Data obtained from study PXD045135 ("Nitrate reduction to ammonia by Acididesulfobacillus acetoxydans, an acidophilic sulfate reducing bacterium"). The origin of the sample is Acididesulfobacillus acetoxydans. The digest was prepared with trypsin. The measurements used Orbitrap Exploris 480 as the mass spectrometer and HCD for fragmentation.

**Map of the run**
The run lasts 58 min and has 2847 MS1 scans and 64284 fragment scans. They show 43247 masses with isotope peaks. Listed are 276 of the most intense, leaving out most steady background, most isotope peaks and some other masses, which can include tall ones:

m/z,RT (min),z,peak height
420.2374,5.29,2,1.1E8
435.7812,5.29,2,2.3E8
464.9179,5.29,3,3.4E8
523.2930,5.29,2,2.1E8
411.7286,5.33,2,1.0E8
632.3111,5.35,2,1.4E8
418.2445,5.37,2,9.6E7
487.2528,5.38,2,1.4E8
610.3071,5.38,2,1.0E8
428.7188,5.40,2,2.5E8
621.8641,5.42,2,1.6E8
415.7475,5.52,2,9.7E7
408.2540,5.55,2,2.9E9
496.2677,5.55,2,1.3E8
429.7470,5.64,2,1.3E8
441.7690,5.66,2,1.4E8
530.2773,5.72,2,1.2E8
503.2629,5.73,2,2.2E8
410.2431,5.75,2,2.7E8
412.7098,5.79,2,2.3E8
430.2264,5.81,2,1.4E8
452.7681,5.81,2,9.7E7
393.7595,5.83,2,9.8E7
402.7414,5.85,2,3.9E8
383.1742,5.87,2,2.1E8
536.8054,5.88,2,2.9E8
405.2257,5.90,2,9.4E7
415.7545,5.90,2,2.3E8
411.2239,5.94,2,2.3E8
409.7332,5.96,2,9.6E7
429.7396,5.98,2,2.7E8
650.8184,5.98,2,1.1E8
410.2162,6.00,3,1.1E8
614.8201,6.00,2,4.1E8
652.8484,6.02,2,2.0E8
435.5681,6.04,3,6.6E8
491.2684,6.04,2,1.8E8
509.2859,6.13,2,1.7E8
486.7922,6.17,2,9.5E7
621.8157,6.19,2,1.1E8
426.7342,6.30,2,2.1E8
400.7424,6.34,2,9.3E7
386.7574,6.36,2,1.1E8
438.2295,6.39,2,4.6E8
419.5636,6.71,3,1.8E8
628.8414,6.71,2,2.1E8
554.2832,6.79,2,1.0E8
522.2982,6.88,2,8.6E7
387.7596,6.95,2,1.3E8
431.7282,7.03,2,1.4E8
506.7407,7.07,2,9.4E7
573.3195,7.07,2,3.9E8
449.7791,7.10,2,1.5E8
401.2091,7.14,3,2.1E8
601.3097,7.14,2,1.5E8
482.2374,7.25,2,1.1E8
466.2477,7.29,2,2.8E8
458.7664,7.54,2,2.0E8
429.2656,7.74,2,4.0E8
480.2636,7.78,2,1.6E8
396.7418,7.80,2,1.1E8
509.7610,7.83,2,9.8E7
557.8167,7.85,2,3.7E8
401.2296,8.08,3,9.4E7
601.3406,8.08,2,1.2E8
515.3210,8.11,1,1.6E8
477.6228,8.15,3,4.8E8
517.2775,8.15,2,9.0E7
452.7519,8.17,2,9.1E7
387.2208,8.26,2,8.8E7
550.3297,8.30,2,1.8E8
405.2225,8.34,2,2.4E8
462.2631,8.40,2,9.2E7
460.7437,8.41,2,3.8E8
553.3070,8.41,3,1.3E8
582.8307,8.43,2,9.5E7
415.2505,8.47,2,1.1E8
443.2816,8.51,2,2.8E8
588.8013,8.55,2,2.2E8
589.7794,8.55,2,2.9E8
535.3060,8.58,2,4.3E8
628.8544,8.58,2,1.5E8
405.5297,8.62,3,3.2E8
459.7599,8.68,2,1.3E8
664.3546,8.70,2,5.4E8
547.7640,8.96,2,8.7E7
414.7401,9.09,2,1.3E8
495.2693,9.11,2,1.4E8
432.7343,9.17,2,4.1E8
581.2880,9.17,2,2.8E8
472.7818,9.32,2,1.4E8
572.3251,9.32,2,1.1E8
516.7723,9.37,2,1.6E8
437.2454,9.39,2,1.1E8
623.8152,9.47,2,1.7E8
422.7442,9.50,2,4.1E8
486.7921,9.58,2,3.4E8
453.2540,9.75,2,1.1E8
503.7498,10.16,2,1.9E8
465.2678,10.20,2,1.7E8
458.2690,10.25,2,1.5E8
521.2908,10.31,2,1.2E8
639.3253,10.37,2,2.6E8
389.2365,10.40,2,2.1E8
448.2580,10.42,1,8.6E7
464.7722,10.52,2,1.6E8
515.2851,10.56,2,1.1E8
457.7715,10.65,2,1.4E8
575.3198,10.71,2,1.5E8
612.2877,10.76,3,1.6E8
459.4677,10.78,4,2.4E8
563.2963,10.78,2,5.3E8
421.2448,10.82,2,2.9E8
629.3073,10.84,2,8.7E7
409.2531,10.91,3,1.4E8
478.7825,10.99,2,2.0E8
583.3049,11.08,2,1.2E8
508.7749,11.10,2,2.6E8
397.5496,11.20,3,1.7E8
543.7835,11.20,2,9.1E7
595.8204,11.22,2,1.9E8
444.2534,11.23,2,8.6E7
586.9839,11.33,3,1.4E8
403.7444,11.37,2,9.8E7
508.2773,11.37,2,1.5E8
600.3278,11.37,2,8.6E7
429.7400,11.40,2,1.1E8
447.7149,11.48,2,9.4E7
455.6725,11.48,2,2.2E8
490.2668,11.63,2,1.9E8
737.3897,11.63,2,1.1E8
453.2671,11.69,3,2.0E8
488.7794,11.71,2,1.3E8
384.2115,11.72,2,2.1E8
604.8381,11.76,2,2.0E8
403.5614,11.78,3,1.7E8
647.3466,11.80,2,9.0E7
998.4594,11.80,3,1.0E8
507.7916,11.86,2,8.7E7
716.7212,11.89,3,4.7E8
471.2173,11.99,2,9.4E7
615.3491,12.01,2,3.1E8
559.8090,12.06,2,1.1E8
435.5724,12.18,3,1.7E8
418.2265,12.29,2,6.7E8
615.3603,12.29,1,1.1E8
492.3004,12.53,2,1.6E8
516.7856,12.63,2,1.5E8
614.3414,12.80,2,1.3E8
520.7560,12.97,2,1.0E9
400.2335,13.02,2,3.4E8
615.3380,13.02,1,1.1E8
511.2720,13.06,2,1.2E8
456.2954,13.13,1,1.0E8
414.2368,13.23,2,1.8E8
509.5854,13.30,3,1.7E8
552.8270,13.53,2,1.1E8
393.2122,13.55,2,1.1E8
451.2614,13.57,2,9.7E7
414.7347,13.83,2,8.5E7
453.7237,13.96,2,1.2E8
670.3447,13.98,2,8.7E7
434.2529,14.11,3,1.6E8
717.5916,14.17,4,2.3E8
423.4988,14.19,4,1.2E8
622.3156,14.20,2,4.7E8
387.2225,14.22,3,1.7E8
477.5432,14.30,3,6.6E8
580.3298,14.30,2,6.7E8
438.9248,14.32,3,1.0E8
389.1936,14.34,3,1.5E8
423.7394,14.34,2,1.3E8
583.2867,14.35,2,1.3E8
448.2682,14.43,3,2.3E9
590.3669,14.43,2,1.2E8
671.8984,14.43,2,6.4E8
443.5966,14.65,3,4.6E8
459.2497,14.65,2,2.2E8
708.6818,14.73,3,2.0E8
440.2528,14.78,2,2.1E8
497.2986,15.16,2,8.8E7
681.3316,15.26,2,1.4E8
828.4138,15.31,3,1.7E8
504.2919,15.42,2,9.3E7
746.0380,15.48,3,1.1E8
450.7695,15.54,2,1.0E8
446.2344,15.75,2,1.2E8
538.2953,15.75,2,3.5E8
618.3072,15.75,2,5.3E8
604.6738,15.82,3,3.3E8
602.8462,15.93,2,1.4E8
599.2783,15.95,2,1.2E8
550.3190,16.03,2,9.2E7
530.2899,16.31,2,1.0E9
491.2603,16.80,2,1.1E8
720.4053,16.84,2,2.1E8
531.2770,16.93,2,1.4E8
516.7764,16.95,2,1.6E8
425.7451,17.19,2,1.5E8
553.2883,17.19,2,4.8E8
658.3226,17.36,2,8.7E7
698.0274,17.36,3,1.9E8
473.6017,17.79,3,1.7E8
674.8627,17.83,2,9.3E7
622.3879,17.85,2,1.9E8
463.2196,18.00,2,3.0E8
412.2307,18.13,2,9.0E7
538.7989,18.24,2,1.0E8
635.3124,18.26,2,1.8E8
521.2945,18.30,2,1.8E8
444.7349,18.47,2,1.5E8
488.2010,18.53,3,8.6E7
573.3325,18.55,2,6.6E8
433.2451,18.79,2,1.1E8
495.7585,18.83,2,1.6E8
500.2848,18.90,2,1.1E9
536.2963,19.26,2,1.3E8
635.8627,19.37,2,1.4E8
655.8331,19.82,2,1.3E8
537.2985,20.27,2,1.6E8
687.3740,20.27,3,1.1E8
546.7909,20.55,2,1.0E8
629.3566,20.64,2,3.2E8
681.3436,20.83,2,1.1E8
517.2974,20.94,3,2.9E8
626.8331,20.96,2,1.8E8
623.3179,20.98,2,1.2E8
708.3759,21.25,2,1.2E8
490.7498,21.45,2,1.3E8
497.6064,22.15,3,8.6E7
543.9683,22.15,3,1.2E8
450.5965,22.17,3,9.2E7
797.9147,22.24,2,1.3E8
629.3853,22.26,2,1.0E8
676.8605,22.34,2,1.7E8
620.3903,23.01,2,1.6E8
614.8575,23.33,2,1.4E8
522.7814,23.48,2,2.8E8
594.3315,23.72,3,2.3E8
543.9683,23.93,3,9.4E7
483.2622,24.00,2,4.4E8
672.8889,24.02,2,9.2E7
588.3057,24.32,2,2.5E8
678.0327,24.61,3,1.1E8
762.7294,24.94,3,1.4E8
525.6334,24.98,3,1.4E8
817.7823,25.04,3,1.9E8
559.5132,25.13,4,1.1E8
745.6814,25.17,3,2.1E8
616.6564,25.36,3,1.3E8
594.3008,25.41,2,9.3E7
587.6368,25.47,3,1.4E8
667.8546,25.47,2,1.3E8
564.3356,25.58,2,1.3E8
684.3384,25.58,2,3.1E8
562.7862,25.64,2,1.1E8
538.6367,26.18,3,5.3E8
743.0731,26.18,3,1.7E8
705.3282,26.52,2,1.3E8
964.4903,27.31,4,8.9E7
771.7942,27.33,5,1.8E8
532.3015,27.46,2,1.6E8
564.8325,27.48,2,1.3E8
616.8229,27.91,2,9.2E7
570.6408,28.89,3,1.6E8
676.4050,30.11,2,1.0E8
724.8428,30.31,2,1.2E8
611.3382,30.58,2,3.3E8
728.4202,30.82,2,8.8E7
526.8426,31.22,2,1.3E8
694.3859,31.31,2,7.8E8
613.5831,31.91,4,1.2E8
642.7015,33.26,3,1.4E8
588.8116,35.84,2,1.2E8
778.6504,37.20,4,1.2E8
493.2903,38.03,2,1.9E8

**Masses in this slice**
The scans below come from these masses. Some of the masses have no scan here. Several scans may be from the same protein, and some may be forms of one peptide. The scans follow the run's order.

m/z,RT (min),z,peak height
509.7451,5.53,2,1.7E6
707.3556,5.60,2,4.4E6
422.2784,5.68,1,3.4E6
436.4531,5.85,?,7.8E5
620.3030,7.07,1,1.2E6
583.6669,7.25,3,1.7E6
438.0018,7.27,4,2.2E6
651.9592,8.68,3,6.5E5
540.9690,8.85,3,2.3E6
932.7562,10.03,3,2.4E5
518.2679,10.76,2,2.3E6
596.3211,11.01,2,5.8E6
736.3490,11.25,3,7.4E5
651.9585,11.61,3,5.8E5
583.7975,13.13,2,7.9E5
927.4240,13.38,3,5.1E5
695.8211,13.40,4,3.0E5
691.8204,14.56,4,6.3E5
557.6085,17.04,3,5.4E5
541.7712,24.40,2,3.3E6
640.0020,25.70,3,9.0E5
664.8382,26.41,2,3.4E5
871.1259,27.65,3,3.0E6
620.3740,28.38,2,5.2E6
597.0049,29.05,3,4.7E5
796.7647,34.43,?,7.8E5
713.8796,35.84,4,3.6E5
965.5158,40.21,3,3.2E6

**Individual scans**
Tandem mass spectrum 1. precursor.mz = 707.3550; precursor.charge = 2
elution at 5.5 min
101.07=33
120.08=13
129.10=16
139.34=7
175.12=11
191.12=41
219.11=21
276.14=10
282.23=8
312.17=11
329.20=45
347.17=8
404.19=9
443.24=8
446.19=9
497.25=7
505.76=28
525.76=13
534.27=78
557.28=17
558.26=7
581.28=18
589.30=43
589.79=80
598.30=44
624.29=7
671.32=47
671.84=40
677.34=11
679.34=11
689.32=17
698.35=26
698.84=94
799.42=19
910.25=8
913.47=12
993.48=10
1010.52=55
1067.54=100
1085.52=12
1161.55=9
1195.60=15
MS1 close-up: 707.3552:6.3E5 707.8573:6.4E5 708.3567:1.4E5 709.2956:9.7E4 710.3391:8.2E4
Possible identities:
- AFQGPNKNNNPGR [0.99]
From: Biotin-lipoyl like (DEACI_0136, A0A8S0X2V0)
Interpreted peaks: 101.07 immonium Q | 120.08 immonium F | 175.12 y1 | 191.12 a2 | 219.11 b2 | 276.14 internal FQ | 312.17 y3-17 | 329.20 y3 | 347.17 b3 | 404.19 b4 | 443.24 y4 | 497.25 y9-17^2 | 505.76 y9^2 | 525.76 y10-17^2 | 534.27 y10^2 | 557.28 y5 | 589.79 y11-17^2 | 598.30 y11^2 | 671.32 y6 | 671.84 y12^2 | 698.35 prec-18^2 | 698.84 prec-17^2 | 799.42 y7 | 913.47 y8 | 993.48 y9-17 | 1010.52 y9 | 1067.54 y10 | 1085.52 b10 | 1195.60 y11

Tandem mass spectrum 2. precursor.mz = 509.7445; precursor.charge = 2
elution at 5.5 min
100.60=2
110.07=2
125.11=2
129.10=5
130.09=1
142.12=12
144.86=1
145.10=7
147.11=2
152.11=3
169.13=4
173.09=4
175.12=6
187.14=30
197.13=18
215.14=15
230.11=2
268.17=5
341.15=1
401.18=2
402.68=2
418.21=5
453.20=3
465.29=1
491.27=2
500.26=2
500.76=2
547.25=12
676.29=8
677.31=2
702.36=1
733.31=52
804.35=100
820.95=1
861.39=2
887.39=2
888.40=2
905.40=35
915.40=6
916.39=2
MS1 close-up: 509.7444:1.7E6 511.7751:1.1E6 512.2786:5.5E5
Possible identities:
- LTAGEENER [0.99]
From: Phosphoenolpyruvate-protein phosphotransferase (DEACI_3834, A0A8S0X198)
Interpreted peaks: 145.10 internal TA-28 | 173.09 internal TA | 175.12 y1 | 187.14 a2 | 197.13 b2-18 | 215.14 b2 | 230.11 internal TAG | 268.17 b3-18 | 401.18 y3-17 | 402.68 y7^2 | 418.21 y3 | 453.20 y8^2 | 547.25 y4 | 676.29 y5 | 733.31 y6 | 804.35 y7 | 887.39 y8-18 | 905.40 y8

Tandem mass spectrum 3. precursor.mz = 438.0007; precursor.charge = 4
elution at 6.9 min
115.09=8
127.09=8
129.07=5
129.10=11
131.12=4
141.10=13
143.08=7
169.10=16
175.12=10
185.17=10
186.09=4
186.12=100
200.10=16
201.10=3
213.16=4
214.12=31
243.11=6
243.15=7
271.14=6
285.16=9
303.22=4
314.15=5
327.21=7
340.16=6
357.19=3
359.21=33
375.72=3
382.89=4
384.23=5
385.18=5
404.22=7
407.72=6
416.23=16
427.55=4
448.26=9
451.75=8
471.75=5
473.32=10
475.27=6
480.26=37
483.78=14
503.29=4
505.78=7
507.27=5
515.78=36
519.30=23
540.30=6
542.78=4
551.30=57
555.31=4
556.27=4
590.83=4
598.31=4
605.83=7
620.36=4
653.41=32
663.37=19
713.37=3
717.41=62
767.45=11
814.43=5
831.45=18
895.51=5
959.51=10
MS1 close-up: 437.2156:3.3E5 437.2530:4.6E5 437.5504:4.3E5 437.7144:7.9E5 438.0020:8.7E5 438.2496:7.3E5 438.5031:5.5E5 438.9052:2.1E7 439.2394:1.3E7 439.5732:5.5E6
Possible identities:
- LQALKGQPTVTHDGRK [0.90]
From: Phosphoenolpyruvate-protein phosphotransferase (DEACI_3834, A0A8S0X198)
Interpreted peaks: 129.10 y1-18 | 303.22 y2 | 357.19 y6^2 | 475.27 y4 | 503.29 y14^3 | 505.78 y9^2 | 598.31 y11^2 | 713.37 y6

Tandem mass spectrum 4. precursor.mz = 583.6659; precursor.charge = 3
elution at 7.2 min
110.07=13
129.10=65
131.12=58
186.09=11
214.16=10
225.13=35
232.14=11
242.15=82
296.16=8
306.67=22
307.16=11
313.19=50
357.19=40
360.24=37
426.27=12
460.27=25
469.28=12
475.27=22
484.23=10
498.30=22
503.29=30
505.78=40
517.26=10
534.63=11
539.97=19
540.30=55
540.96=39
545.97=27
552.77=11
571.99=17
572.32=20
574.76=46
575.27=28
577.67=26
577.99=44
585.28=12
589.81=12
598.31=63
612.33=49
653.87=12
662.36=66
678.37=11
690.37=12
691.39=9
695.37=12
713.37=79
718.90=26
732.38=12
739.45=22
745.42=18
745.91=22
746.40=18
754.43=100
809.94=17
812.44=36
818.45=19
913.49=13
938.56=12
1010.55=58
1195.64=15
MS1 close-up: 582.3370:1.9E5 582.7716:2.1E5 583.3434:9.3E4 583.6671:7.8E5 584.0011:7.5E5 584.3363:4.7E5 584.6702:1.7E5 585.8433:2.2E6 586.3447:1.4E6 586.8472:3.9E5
The same neutral mass as scan 3, in a different charge state and at about the same time. Recurring here: scan 3's y4, y6, y6^2, y9^2, y11^2 and y14^3.
Possible identities:
- LQALKGQPTVTHDGRK [0.99]
From: Phosphoenolpyruvate-protein phosphotransferase (DEACI_3834, A0A8S0X198)
Interpreted peaks: 110.07 immonium H | 129.10 y1-18 | 186.09 internal GQ | 214.16 a2 | 225.13 b2-17 | 242.15 b2 | 296.16 b3-17 | 306.67 y5^2 | 313.19 b3 | 357.19 y6^2 | 360.24 y3 | 426.27 b4 | 460.27 b9-18^2 | 469.28 b9^2 | 475.27 y4 | 503.29 y14^3 | 505.78 y9^2 | 545.97 y15^3 | 577.67 prec-18^3 | 577.99 prec-17^3 | 589.81 y11-17^2 | 598.31 y11^2 | 612.33 y5 | 662.36 y12^2 | 695.37 b13^2 | 713.37 y6 | 718.90 y13^2 | 739.45 b7 | 745.42 y14-18^2 | 745.91 y14-17^2 | 754.43 y14^2 | 809.94 y15-17^2 | 812.44 y7 | 818.45 y15^2 | 913.49 y8 | 1010.55 y9 | 1195.64 y11

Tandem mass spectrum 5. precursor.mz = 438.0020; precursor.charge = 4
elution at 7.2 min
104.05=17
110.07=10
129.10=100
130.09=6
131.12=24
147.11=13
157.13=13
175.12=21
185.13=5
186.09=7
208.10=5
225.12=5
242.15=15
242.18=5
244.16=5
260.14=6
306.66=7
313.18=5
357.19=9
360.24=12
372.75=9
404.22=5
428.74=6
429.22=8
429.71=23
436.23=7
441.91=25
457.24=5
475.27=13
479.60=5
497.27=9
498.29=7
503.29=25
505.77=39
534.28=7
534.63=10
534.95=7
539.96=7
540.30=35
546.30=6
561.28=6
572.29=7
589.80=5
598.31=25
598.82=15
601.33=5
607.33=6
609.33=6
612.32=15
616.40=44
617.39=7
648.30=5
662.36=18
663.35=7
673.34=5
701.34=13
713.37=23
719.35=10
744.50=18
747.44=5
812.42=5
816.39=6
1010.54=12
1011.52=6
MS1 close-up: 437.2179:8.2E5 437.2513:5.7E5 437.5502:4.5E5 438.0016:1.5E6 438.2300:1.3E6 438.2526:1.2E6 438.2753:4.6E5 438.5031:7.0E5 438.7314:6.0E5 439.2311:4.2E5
Same neutral mass as scan 4, at another charge and at about the same time. Recurring here: scan 4's y6, y6^2, y7, y9, y9^2, y11^2, y12^2 and y14^3.
Possible identities:
- LQALKGQPTVTHDGRK [0.99]
From: Phosphoenolpyruvate-protein phosphotransferase (DEACI_3834, A0A8S0X198)
Interpreted peaks: 110.07 immonium H | 129.10 y1-18 | 130.09 y1-17 | 147.11 y1 | 225.12 b2-17 | 242.15 b2 | 306.66 y5^2 | 313.18 b3 | 357.19 y6^2 | 360.24 y3 | 441.91 y12^3 | 457.24 y8^2 | 475.27 y4 | 479.60 y13^3 | 503.29 y14^3 | 505.77 y9^2 | 561.28 y10-17^2 | 589.80 y11-17^2 | 598.31 y11^2 | 612.32 y5 | 662.36 y12^2 | 713.37 y6 | 812.42 y7 | 1010.54 y9

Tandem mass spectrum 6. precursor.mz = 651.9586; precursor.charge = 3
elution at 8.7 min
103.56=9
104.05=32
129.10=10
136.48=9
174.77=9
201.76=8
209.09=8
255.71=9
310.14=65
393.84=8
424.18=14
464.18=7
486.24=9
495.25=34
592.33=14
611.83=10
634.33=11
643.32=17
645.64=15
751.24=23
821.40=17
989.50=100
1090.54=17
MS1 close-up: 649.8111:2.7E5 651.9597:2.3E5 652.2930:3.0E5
Possible identities:
- M[Oxidation]DNEMNLTPANDTSEKK [0.50]
- MDNEM[Oxidation]NLTPANDTSEKK [0.40]
The peaks do not settle the modification site.
From: Peptidase S1C (DEACI_2844, A0A8S0WZU4)
Interpreted peaks, assuming the first: 104.05 immonium M | 129.10 y1-18 | 486.24 y9-18^2 | 495.25 y9^2 | 592.33 y5 | 751.24 b6 | 821.40 y7 | 989.50 y9 | 1090.54 y10

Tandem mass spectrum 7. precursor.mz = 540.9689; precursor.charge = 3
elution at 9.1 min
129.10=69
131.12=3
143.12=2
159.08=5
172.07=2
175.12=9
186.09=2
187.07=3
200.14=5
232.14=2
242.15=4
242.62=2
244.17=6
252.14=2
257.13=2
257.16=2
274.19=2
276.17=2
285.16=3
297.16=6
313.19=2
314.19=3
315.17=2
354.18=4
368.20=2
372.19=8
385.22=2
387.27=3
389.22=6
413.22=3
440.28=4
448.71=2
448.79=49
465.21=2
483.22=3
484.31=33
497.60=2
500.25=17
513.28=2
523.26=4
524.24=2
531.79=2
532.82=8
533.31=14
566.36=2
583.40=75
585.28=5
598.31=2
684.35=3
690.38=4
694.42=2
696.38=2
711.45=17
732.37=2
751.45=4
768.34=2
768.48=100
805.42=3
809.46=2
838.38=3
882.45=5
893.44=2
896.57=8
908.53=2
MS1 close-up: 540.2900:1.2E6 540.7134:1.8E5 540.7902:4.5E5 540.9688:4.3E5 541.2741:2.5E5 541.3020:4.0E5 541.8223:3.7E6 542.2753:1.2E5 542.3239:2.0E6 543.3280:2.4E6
Against scan 4, the neutral mass is about 128.09 Da lighter. The peaks in common include that scan's b2 and b3. Moved by the same mass, divided by the ion's charge: scan 4's y3 to 232.14 (y2 here), y5^2 to 242.62 (y4^2 here), y6 to 585.28 (y5 here), y7 to 684.35 (y6 here), y9 to 882.45 (y8 here).
Possible identities:
- LQALKGQPTVTHDGR [0.90]
From: Phosphoenolpyruvate-protein phosphotransferase (DEACI_3834, A0A8S0X198)
Interpreted peaks: 175.12 y1 | 232.14 y2 | 242.15 b2 | 242.62 y4^2 | 313.19 b3 | 585.28 y5 | 598.31 y11^2 | 684.35 y6 | 690.38 y13^2 | 882.45 y8

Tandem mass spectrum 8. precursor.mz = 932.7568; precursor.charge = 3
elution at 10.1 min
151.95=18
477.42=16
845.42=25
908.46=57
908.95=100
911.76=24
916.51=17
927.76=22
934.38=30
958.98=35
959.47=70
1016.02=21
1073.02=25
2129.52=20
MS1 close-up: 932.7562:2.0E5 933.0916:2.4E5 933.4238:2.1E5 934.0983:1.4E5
Possible identities:
- M[Oxidation]DNEM[Oxidation]NLTPANDTSEKKGIGGEQER [0.60]
- something unlisted [0.40]
From: Peptidase S1C (DEACI_2844, A0A8S0WZU4), if the peptide is right
Interpreted peaks: 845.42 y8 | 908.46 y17^2 | 908.95 y17^2 M+1 | 958.98 y18^2 | 959.47 y18^2 M+1

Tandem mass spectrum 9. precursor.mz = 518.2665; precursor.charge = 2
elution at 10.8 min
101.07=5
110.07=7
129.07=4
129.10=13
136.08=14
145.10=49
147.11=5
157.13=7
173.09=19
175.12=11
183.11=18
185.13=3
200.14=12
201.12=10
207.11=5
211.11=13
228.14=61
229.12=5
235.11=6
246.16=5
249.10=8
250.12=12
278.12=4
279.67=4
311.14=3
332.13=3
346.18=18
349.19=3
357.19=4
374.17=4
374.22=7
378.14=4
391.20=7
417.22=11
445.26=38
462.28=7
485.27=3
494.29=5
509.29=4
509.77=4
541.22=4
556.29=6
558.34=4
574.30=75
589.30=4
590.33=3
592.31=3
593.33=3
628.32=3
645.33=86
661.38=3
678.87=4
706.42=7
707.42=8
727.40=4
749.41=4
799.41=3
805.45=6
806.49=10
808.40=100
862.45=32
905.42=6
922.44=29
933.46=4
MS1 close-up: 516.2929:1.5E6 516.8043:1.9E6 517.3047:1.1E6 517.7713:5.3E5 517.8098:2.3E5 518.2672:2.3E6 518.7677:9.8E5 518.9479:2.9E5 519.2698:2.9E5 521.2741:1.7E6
Possible identities:
- LNYAEAQAR [0.99]
From: Phosphoenolpyruvate-protein phosphotransferase (DEACI_3834, A0A8S0X198)
Interpreted peaks: 101.07 immonium Q | 136.08 immonium Y | 175.12 y1 | 200.14 a2 | 207.11 internal YA-28 | 211.11 b2-17 | 228.14 b2 | 235.11 internal YA | 246.16 y2 | 250.12 internal NY-28 | 278.12 internal NY | 357.19 y3-17 | 374.17 b3-17 | 374.22 y3 | 391.20 b3 | 445.26 y4 | 556.29 y5-18 | 574.30 y5 | 628.32 y6-17 | 645.33 y6 | 808.40 y7 | 905.42 y8-17 | 922.44 y8
Probably co-isolated: TAGGSAQLMAK/2 at m/z 517.77, with 147.11 y1 | 173.09 b2 | 349.19 y3 | 462.28 y4 | 590.33 y5 | 862.45 y9

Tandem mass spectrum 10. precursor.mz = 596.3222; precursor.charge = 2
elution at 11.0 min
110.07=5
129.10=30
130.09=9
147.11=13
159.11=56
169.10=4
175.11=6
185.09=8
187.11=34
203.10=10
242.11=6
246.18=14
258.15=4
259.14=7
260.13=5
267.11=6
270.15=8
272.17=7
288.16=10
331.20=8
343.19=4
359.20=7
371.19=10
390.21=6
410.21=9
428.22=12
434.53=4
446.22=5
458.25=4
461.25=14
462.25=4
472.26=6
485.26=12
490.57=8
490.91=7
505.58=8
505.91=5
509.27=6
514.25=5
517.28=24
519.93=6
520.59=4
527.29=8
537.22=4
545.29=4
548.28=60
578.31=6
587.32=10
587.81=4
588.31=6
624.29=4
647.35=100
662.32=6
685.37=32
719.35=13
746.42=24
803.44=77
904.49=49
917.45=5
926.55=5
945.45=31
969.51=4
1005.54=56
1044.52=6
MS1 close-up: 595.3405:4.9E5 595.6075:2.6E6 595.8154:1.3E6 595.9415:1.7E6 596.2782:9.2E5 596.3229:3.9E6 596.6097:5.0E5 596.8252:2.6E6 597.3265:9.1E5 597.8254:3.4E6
Possible identities:
- SVTTGVVSATNR [0.99]
From: Peptidase S1C (DEACI_2844, A0A8S0WZU4)
Interpreted peaks: 159.11 a2 | 169.10 b2-18 | 175.11 internal TT-28 | 185.09 internal TT-18 | 187.11 b2 | 203.10 internal TT | 242.11 internal TTG-18 | 260.13 internal TTG | 270.15 b3-18 | 288.16 b3 | 359.20 internal VTTG | 371.19 b4-18 | 390.21 y3 | 428.22 b5-18 | 446.22 b5 | 461.25 y4 | 527.29 b6-18 | 545.29 b6 | 548.28 y5 | 587.32 prec-18^2 | 587.81 prec-17^2 | 588.31 prec-17^2 M+1 | 647.35 y6 | 746.42 y7 | 803.44 y8 | 904.49 y9 | 1005.54 y10

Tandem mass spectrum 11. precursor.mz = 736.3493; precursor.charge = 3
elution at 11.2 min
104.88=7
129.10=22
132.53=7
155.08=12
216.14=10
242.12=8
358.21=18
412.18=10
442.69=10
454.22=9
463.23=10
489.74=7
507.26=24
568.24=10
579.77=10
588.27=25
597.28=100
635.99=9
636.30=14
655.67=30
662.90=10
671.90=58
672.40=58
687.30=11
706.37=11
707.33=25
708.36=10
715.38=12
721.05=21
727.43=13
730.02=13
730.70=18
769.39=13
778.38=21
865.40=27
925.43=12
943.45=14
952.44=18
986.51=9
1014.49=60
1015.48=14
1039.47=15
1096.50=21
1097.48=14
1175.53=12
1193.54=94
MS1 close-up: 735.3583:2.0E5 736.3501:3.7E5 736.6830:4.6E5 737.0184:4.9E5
Possible identities:
- SKAAPEGQSSAPGSSSAAESWSK [0.99]
From: Peptidase S1C (DEACI_2844, A0A8S0WZU4)
Interpreted peaks: 129.10 y1-18 | 155.08 internal PG | 216.14 b2 | 242.12 internal PGS | 358.21 b4 | 412.18 internal PEGQ | 463.23 b10-18^2 | 507.26 y4 | 588.27 y12-18^2 | 597.28 y12^2 | 636.30 y5 | 707.33 y6 | 769.39 b8 | 778.38 y7 | 865.40 y8 | 925.43 y19^2 | 943.45 b10 | 952.44 y9 | 1014.49 b11 | 1039.47 y10 | 1096.50 y11 | 1175.53 y12-18 | 1193.54 y12

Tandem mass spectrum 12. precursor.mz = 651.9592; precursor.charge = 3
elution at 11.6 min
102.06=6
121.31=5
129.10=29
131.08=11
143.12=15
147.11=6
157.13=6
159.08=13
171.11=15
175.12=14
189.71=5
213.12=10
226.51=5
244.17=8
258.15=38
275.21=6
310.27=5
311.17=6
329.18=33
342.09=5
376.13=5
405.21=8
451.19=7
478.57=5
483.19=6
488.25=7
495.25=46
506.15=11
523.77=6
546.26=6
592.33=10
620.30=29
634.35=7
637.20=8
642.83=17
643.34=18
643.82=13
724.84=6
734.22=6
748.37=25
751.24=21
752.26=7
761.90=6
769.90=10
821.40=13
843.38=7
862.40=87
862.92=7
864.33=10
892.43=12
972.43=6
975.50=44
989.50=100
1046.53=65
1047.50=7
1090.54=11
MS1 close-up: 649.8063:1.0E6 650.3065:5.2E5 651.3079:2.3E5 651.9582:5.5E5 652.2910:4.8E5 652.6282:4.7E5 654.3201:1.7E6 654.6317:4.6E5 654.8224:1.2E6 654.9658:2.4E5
Possible identities:
- M[Oxidation]DNEMNLTPANDTSEKK [0.90]
- MDNEM[Oxidation]NLTPANDTSEKK [0.10]
The peaks do not settle the modification site.
From: Peptidase S1C (DEACI_2844, A0A8S0WZU4)
Interpreted peaks, assuming the first: 102.06 immonium E | 129.10 y1-18 | 147.11 y1 | 275.21 y2 | 311.17 internal NLT-18 | 329.18 internal NLT | 495.25 y9^2 | 506.15 b4 | 592.33 y5 | 637.20 b5 | 734.22 b6-17 | 751.24 b6 | 821.40 y7 | 864.33 b7 | 892.43 y8 | 989.50 y9 | 1090.54 y10

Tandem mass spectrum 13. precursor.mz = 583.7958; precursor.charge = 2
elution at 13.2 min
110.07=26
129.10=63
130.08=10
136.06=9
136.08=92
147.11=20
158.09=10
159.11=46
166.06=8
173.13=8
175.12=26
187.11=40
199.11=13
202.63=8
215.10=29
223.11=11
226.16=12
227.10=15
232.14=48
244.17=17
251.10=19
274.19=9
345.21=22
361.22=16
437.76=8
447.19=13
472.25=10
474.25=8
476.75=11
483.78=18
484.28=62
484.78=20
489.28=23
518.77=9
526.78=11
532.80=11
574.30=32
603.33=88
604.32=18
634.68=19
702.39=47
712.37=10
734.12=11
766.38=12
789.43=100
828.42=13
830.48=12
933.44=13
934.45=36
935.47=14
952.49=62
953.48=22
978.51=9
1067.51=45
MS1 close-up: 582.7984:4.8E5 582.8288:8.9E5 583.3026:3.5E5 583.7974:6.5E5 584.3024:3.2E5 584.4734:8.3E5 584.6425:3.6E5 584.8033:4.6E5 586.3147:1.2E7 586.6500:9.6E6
Possible identities:
- VDYSVNQSVR [0.99]
From: Transcription termination/antitermination protein NusG (nusG, A0A8S0W1Y4)
Interpreted peaks: 136.08 immonium Y | 158.09 y1-17 | 175.12 y1 | 187.11 a2 | 215.10 b2 | 223.11 internal YS-28 | 251.10 internal YS | 274.19 y2 | 361.22 y3 | 447.19 b4-18 | 472.25 y4-17 | 476.75 y8^2 | 489.28 y4 | 603.33 y5 | 702.39 y6 | 789.43 y7 | 935.47 y8-17 | 952.49 y8 | 1067.51 y9

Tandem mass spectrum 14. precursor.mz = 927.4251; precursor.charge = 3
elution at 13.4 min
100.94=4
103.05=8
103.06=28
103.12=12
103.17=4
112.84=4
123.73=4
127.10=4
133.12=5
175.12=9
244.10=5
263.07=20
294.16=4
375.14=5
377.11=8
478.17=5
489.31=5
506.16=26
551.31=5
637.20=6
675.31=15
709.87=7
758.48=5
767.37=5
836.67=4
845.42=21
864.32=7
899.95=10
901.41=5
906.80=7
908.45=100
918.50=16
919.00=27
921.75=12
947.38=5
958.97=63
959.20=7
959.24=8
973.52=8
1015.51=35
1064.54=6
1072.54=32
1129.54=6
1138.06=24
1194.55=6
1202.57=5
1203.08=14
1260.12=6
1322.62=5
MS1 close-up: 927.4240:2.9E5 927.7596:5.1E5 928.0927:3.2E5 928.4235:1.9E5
Relative to scan 12, this peptide measures about 826.40 Da heavier. Shared peaks include scan 12's b4, b5 and b7. Shifted by that mass, divided by the ion's charge: scan 12's y1 to 973.52 (y9 here), y9^2 to 908.45 (y17^2 here).
Possible identities:
- M[Oxidation]DNEMNLTPANDTSEKKGIGGEQER [0.99]
From: Peptidase S1C (DEACI_2844, A0A8S0WZU4)
Interpreted peaks: 175.12 y1 | 244.10 internal NE | 263.07 b2 | 375.14 internal NEM | 377.11 b3 | 478.17 a4 | 506.16 b4 | 551.31 y10^2 | 637.20 b5 | 675.31 y6 | 709.87 y13^2 | 767.37 y14^2 | 845.42 y8 | 864.32 b7 | 899.95 y17-17^2 | 908.45 y17^2 | 921.75 prec-17^3 | 947.38 b8-18 | 958.97 y18^2 | 973.52 y9 | 1015.51 y19^2 | 1072.54 y20^2 | 1129.54 y21-17^2 | 1138.06 y21^2 | 1202.57 y22^2 | 1203.08 y22^2 M+1

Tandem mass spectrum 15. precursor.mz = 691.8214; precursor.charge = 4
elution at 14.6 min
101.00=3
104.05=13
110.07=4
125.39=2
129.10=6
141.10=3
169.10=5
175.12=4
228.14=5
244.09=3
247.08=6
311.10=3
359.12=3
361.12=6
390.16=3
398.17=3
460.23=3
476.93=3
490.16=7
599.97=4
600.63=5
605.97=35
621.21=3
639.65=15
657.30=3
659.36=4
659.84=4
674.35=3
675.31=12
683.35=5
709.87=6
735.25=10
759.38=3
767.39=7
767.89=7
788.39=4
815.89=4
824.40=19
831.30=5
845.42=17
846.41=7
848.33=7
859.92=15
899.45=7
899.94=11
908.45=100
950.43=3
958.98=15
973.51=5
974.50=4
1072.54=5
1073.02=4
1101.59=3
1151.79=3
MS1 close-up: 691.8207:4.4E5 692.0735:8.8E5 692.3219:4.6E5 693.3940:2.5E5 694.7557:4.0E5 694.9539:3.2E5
Against scan 14, this peptide measures about 16.00 Da lighter. The peaks in common include that scan's y6, y8, y9, y13^2, y14^2, y17^2, y18^2 and y20^2. Moved by the same mass: that scan's b2 to 247.08, b3 to 361.12, b4 to 490.16, b5 to 621.21, b7 to 848.33.
Possible identities:
- MDNEMNLTPANDTSEKKGIGGEQER [0.99]
From: Peptidase S1C (DEACI_2844, A0A8S0WZU4)
Interpreted peaks: 104.05 immonium M | 141.10 internal PA-28 | 169.10 internal PA | 175.12 y1 | 228.14 internal NL | 244.09 internal NE | 247.08 b2 | 359.12 internal DNE | 361.12 b3 | 398.17 internal PAND | 490.16 b4 | 605.97 y17^3 | 621.21 b5 | 639.65 y18^3 | 657.30 y6-18 | 675.31 y6 | 709.87 y13^2 | 735.25 b6 | 767.39 y14^2 | 767.89 y14^2 M+1 | 788.39 y7 | 815.89 y15-17^2 | 824.40 y15^2 | 831.30 b7-17 | 845.42 y8 | 848.33 b7 | 859.92 y16^2 | 899.45 y17-18^2 | 899.94 y17-17^2 | 908.45 y17^2 | 958.98 y18^2 | 973.51 y9 | 1072.54 y20^2

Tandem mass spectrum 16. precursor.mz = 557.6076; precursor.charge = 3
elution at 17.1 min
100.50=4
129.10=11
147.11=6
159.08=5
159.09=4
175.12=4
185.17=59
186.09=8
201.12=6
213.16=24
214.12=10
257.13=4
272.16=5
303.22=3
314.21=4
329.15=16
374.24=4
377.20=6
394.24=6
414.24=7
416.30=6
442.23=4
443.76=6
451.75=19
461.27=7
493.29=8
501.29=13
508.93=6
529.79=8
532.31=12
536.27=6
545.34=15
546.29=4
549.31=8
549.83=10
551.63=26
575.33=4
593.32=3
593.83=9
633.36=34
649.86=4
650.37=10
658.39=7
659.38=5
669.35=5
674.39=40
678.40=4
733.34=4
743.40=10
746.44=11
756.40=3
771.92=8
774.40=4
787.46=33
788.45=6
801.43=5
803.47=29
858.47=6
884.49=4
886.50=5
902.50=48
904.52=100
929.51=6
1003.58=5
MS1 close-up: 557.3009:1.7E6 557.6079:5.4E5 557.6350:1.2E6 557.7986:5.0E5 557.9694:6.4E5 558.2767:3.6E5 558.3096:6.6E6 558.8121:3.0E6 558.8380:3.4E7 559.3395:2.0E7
Possible identities:
- RVESM[Oxidation]NMEDKIFR [0.55]
- RVESMNM[Oxidation]EDKIFR [0.35]
The peaks do not settle the modification site.
From: Transcription termination/antitermination protein NusG (nusG, A0A8S0W1Y4)
Interpreted peaks, assuming the first: 175.12 y1 | 536.27 prec-64^3 | 678.40 y5 | 733.34 b6
Probably co-isolated: GGVDLEELRK/2 at m/z 558.31, with 147.11 y1 | 214.12 b3 | 303.22 y2 | 329.15 b4 | 442.23 b5 | 545.34 y4 | 674.39 y5 | 787.46 y6 | 902.50 y7

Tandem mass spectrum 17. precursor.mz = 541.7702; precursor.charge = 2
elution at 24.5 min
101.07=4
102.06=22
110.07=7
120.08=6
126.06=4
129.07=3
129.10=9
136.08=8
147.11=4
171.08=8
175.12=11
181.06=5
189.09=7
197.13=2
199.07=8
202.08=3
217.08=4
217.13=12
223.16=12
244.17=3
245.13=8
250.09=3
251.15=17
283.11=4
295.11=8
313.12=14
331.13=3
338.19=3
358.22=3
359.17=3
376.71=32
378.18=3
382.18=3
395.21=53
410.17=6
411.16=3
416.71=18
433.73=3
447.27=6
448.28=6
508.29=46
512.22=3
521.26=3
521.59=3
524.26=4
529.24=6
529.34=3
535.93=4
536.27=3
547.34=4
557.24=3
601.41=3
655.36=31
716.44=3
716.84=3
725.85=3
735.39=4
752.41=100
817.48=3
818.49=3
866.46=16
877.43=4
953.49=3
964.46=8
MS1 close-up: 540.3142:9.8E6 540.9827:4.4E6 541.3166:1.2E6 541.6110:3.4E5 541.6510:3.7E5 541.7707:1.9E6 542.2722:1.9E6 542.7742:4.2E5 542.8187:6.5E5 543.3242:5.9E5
Possible identities:
- ESNPFLGYR [0.99]
From: Phosphoenolpyruvate-protein phosphotransferase (DEACI_3834, A0A8S0X198)
Interpreted peaks: 102.06 a1 | 120.08 immonium F | 136.08 immonium Y | 175.12 y1 | 189.09 a2 | 199.07 b2-18 | 202.08 internal SN | 217.08 b2 | 217.13 internal PF-28 | 245.13 internal PF | 313.12 b3-18 | 331.13 b3 | 338.19 y2 | 359.17 internal NPF | 376.71 y6^2 | 378.18 y3-17 | 395.21 y3 | 410.17 b4-18 | 411.16 b4-17 | 433.73 y7^2 | 508.29 y4 | 557.24 b5-18 | 655.36 y5 | 752.41 y6 | 866.46 y7 | 953.49 y8

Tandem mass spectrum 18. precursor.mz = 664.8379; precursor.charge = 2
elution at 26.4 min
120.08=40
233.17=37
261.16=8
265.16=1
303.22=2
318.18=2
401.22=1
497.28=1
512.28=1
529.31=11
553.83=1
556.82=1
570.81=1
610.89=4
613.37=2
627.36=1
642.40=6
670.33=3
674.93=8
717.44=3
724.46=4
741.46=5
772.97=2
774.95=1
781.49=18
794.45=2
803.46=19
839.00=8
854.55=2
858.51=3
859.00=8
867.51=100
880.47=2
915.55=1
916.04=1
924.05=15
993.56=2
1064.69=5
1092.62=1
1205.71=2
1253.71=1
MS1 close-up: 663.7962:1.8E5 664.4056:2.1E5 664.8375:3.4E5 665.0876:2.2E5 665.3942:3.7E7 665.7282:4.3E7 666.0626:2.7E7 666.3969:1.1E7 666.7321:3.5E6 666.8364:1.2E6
Possible identities:
- K[Acetyl]DFRSLDSYR [0.60]
- something unlisted [0.40]
From: Yabg protease sporulation-specific peptidase u57 bh0058 ortholog spore family b.subtilis (DEACI_0516, A0A8S0WE57), if the peptide is right
Interpreted peaks: 120.08 immonium F
Probably co-isolated: FLGDNVQRPLLVLPERK/3 at m/z 665.39, with 261.16 b2 | 318.18 b3 | 529.31 y4 | 741.46 y6 | 854.55 y7 | 1064.69 y9

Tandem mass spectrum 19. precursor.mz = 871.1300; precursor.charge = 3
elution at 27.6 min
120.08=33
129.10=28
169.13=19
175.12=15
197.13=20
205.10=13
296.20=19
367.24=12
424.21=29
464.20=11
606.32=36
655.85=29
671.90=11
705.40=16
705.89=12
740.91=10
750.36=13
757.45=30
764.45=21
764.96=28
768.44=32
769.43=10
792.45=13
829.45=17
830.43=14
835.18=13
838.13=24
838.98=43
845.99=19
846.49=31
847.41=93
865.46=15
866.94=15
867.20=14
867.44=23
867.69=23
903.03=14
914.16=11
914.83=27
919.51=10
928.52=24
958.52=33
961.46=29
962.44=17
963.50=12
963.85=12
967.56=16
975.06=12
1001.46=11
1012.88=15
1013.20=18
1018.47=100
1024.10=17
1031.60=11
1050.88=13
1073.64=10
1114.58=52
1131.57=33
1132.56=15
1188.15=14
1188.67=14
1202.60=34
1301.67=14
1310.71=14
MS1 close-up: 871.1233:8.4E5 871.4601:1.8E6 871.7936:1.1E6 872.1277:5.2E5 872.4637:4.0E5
Possible identities:
- LGDSSKLQVGEPVVAIGNPGGNEFAR [0.90]
From: Peptidase S1C (DEACI_2844, A0A8S0WZU4)
Interpreted peaks: 120.08 immonium F | 169.13 internal PV-28 | 175.12 y1 | 197.13 internal PV | 296.20 internal PVV | 367.24 internal PVVA | 424.21 y8^2 | 606.32 b12^2 | 655.85 b13^2 | 705.40 b14^2 | 740.91 b15^2 | 750.36 y7 | 829.45 b8 | 847.41 y8 | 928.52 b9 | 961.46 y9 | 1001.46 y10-17 | 1018.47 y10 | 1114.58 b11 | 1131.57 y11 | 1202.60 y12 | 1301.67 y13 | 1310.71 b13

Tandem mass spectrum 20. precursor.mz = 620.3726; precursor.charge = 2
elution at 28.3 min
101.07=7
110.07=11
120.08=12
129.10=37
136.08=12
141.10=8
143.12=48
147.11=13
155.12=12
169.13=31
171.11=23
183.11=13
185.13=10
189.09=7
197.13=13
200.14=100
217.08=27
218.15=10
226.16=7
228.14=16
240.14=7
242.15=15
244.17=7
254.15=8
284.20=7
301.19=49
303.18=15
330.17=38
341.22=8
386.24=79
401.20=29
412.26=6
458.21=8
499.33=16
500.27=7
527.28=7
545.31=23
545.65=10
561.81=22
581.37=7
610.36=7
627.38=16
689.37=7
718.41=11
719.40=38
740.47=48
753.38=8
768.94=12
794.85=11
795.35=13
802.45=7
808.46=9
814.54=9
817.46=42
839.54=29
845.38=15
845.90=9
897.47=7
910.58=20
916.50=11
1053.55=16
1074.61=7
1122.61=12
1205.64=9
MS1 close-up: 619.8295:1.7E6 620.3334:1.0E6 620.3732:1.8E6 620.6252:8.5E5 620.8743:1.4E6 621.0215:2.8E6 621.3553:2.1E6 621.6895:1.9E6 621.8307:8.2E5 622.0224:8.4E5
Possible identities:
- TDLAVLQIPAAK [0.99]
From: Peptidase S1C (DEACI_2844, A0A8S0WZU4)
Interpreted peaks: 101.07 immonium Q | 129.10 y1-18 | 147.11 y1 | 189.09 a2 | 200.14 y2-18 | 217.08 b2 | 218.15 y2 | 240.14 internal PAA | 284.20 internal LAV | 330.17 b3 | 341.22 internal VLQ | 386.24 y4 | 401.20 b4 | 412.26 internal AVLQ | 499.33 y5 | 500.27 b5 | 610.36 y6-17 | 627.38 y6 | 740.47 y7 | 839.54 y8 | 910.58 y9
Probably co-isolated: NIPVGTLLHNIEMKPGK/3 at m/z 621.02, with 228.14 b2 | 301.19 y3 | 689.37 y6 | 802.45 y7 | 916.50 y8 | 1053.55 y9

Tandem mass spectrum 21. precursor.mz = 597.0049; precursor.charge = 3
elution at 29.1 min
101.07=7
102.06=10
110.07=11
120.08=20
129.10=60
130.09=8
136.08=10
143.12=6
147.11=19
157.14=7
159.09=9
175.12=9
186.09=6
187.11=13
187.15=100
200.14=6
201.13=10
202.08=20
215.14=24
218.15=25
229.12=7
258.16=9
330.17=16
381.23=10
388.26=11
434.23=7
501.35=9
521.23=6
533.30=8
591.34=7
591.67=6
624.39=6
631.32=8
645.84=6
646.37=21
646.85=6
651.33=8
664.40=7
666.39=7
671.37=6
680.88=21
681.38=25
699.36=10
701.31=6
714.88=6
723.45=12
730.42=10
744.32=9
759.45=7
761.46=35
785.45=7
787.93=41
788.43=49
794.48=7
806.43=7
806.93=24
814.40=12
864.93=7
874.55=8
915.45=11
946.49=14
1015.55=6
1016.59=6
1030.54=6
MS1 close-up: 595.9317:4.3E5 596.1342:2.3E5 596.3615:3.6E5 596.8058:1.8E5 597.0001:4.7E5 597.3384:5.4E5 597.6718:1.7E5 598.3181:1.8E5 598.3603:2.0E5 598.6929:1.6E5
Possible identities:
- TLDVGGDKELPYLGLAK [0.90]
From: Phosphoenolpyruvate-protein phosphotransferase (DEACI_3834, A0A8S0X198)
Interpreted peaks: 102.06 immonium E | 129.10 y1-18 | 130.09 y1-17 | 136.08 immonium Y | 147.11 y1 | 187.15 a2 | 200.14 y2-18 | 201.13 y2-17 | 215.14 b2 | 218.15 y2 | 229.12 internal LD | 330.17 b3 | 381.23 y7^2 | 388.26 y4 | 501.35 y5 | 664.40 y6 | 680.88 y13^2 | 681.38 y13^2 M+1 | 730.42 y14^2 | 761.46 y7 | 787.93 y15^2 | 788.43 y15^2 M+1 | 874.55 y8 | 915.45 b9

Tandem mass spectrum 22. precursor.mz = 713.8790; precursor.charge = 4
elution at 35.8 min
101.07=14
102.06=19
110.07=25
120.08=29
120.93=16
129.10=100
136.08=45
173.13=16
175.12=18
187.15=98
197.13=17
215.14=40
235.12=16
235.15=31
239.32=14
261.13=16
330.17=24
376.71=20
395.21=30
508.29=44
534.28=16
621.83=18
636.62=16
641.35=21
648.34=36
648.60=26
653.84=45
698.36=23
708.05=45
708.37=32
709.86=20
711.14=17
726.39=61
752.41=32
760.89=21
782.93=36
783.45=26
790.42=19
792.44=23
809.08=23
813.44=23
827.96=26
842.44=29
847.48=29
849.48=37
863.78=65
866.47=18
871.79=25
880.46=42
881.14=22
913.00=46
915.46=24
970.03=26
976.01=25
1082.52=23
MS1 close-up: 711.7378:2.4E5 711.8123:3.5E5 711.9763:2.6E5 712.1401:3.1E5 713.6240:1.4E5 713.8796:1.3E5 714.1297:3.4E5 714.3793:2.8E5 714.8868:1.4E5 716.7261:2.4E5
Relative to scan 21, this peptide measures about 1063.49 Da heavier. Recurring here: that scan's b2, b3 and b9. Shifted by that mass, divided by the ion's charge: that scan's y7^2 to 913.00 (y16^2 here).
Possible identities:
- TLDVGGDKELPYLGLAKESNPFLGYR [0.90]
From: Phosphoenolpyruvate-protein phosphotransferase (DEACI_3834, A0A8S0X198)
Interpreted peaks: 102.06 immonium E | 120.08 immonium F | 136.08 immonium Y | 175.12 y1 | 187.15 a2 | 197.13 b2-18 | 215.14 b2 | 330.17 b3 | 376.71 y6^2 | 395.21 y3 | 508.29 y4 | 641.35 y11^2 | 726.39 y13^2 | 752.41 y6 | 782.93 y14^2 | 813.44 b16-17^2 | 866.47 y7 | 913.00 y16^2 | 915.46 b9 | 1082.52 y9

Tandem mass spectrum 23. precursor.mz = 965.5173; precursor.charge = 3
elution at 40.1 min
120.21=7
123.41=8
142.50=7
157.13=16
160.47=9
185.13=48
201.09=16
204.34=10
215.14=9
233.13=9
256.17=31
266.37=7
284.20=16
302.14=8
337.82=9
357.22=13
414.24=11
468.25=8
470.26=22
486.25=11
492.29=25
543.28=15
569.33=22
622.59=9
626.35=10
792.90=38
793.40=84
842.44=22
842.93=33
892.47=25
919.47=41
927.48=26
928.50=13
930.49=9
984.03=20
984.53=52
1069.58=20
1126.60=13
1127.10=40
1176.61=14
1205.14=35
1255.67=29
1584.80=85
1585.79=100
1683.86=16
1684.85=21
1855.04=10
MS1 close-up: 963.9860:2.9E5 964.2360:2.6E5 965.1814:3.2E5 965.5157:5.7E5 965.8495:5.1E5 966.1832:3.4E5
Possible identities:
- LAAETGVDGILAVVPYYNKPSQDGLFR with an M+1 precursor [0.90]
From: 4-hydroxy-tetrahydrodipicolinate synthase (dapA, A0A8S0X6H2)
Interpreted peaks: 157.13 a2 | 185.13 b2 | 256.17 b3 | 284.20 internal GIL | 468.25 b5-18 | 486.25 b5 | 492.29 y4 | 543.28 b6 | 792.90 y13^2 | 793.40 y13^2 M+1 | 842.44 y14^2 | 842.93 y14^2 M+1 | 919.47 y8 | 927.48 b10 | 984.03 y17^2 | 984.53 y17^2 M+1 | 1126.60 y20^2 | 1127.10 y20^2 M+1 | 1584.80 y13 | 1585.79 y13 M+1 | 1683.86 y14 | 1684.85 y14 M+1

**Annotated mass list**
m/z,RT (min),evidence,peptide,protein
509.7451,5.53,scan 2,LTAGEENER,Phosphoenolpyruvate-protein phosphotransferase (A0A8S0X198)
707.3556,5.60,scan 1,AFQGPNKNNNPGR,Biotin-lipoyl like (A0A8S0X2V0)
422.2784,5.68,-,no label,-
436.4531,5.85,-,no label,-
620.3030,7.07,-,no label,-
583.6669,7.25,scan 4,LQALKGQPTVTHDGRK,Phosphoenolpyruvate-protein phosphotransferase (A0A8S0X198)
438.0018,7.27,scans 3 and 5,LQALKGQPTVTHDGRK,Phosphoenolpyruvate-protein phosphotransferase (A0A8S0X198)
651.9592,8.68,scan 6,M[Oxidation]DNEMNLTPANDTSEKK (site uncertain),Peptidase S1C (A0A8S0WZU4)
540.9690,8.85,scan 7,LQALKGQPTVTHDGR,Phosphoenolpyruvate-protein phosphotransferase (A0A8S0X198)
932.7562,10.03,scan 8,M[Oxidation]DNEM[Oxidation]NLTPANDTSEKKGIGGEQER (uncertain),"Peptidase S1C (A0A8S0WZU4), if the peptide is right"
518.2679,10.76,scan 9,LNYAEAQAR,Phosphoenolpyruvate-protein phosphotransferase (A0A8S0X198)
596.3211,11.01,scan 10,SVTTGVVSATNR,Peptidase S1C (A0A8S0WZU4)
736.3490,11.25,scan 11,SKAAPEGQSSAPGSSSAAESWSK,Peptidase S1C (A0A8S0WZU4)
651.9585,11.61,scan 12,M[Oxidation]DNEMNLTPANDTSEKK (site uncertain),Peptidase S1C (A0A8S0WZU4)
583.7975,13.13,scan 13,VDYSVNQSVR,nusG
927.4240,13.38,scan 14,M[Oxidation]DNEMNLTPANDTSEKKGIGGEQER,Peptidase S1C (A0A8S0WZU4)
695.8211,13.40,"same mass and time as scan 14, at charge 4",M[Oxidation]DNEMNLTPANDTSEKKGIGGEQER,Peptidase S1C (A0A8S0WZU4)
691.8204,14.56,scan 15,MDNEMNLTPANDTSEKKGIGGEQER,Peptidase S1C (A0A8S0WZU4)
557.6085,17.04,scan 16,RVESM[Oxidation]NMEDKIFR (site uncertain),nusG
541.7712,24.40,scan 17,ESNPFLGYR,Phosphoenolpyruvate-protein phosphotransferase (A0A8S0X198)
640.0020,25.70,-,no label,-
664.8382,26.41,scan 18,K[Acetyl]DFRSLDSYR (uncertain),"Yabg protease sporulation-specific peptidase u57 bh0058 ortholog spore family b.subtilis (A0A8S0WE57), if the peptide is right"
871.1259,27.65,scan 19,LGDSSKLQVGEPVVAIGNPGGNEFAR,Peptidase S1C (A0A8S0WZU4)
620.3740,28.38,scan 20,TDLAVLQIPAAK,Peptidase S1C (A0A8S0WZU4)
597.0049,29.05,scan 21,TLDVGGDKELPYLGLAK,Phosphoenolpyruvate-protein phosphotransferase (A0A8S0X198)
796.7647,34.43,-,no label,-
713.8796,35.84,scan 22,TLDVGGDKELPYLGLAKESNPFLGYR,Phosphoenolpyruvate-protein phosphotransferase (A0A8S0X198)
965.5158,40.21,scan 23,LAAETGVDGILAVVPYYNKPSQDGLFR with an M+1 precursor,dapA

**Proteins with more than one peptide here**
- Scans 2, 3, 4, 5, 7, 9, 17, 21 and 22: 7 peptides of Phosphoenolpyruvate-protein phosphotransferase (DEACI_3834, A0A8S0X198). These scans cover residues 31-39, 248-263, 328-353 and 535-543 of its 563 residues.
- Scans 6, 10, 11, 12, 14, 15, 19 and 20: 6 peptides of Peptidase S1C (DEACI_2844, A0A8S0WZU4). These scans cover residues 1-25, 151-173, 382-393 and 400-437 of its 611 residues. Scan 8 may belong here too.
- Scans 13 and 16: 2 peptides of Transcription termination/antitermination protein NusG (nusG, A0A8S0W1Y4). These scans cover residues 25-37 and 119-128 of its 175 residues.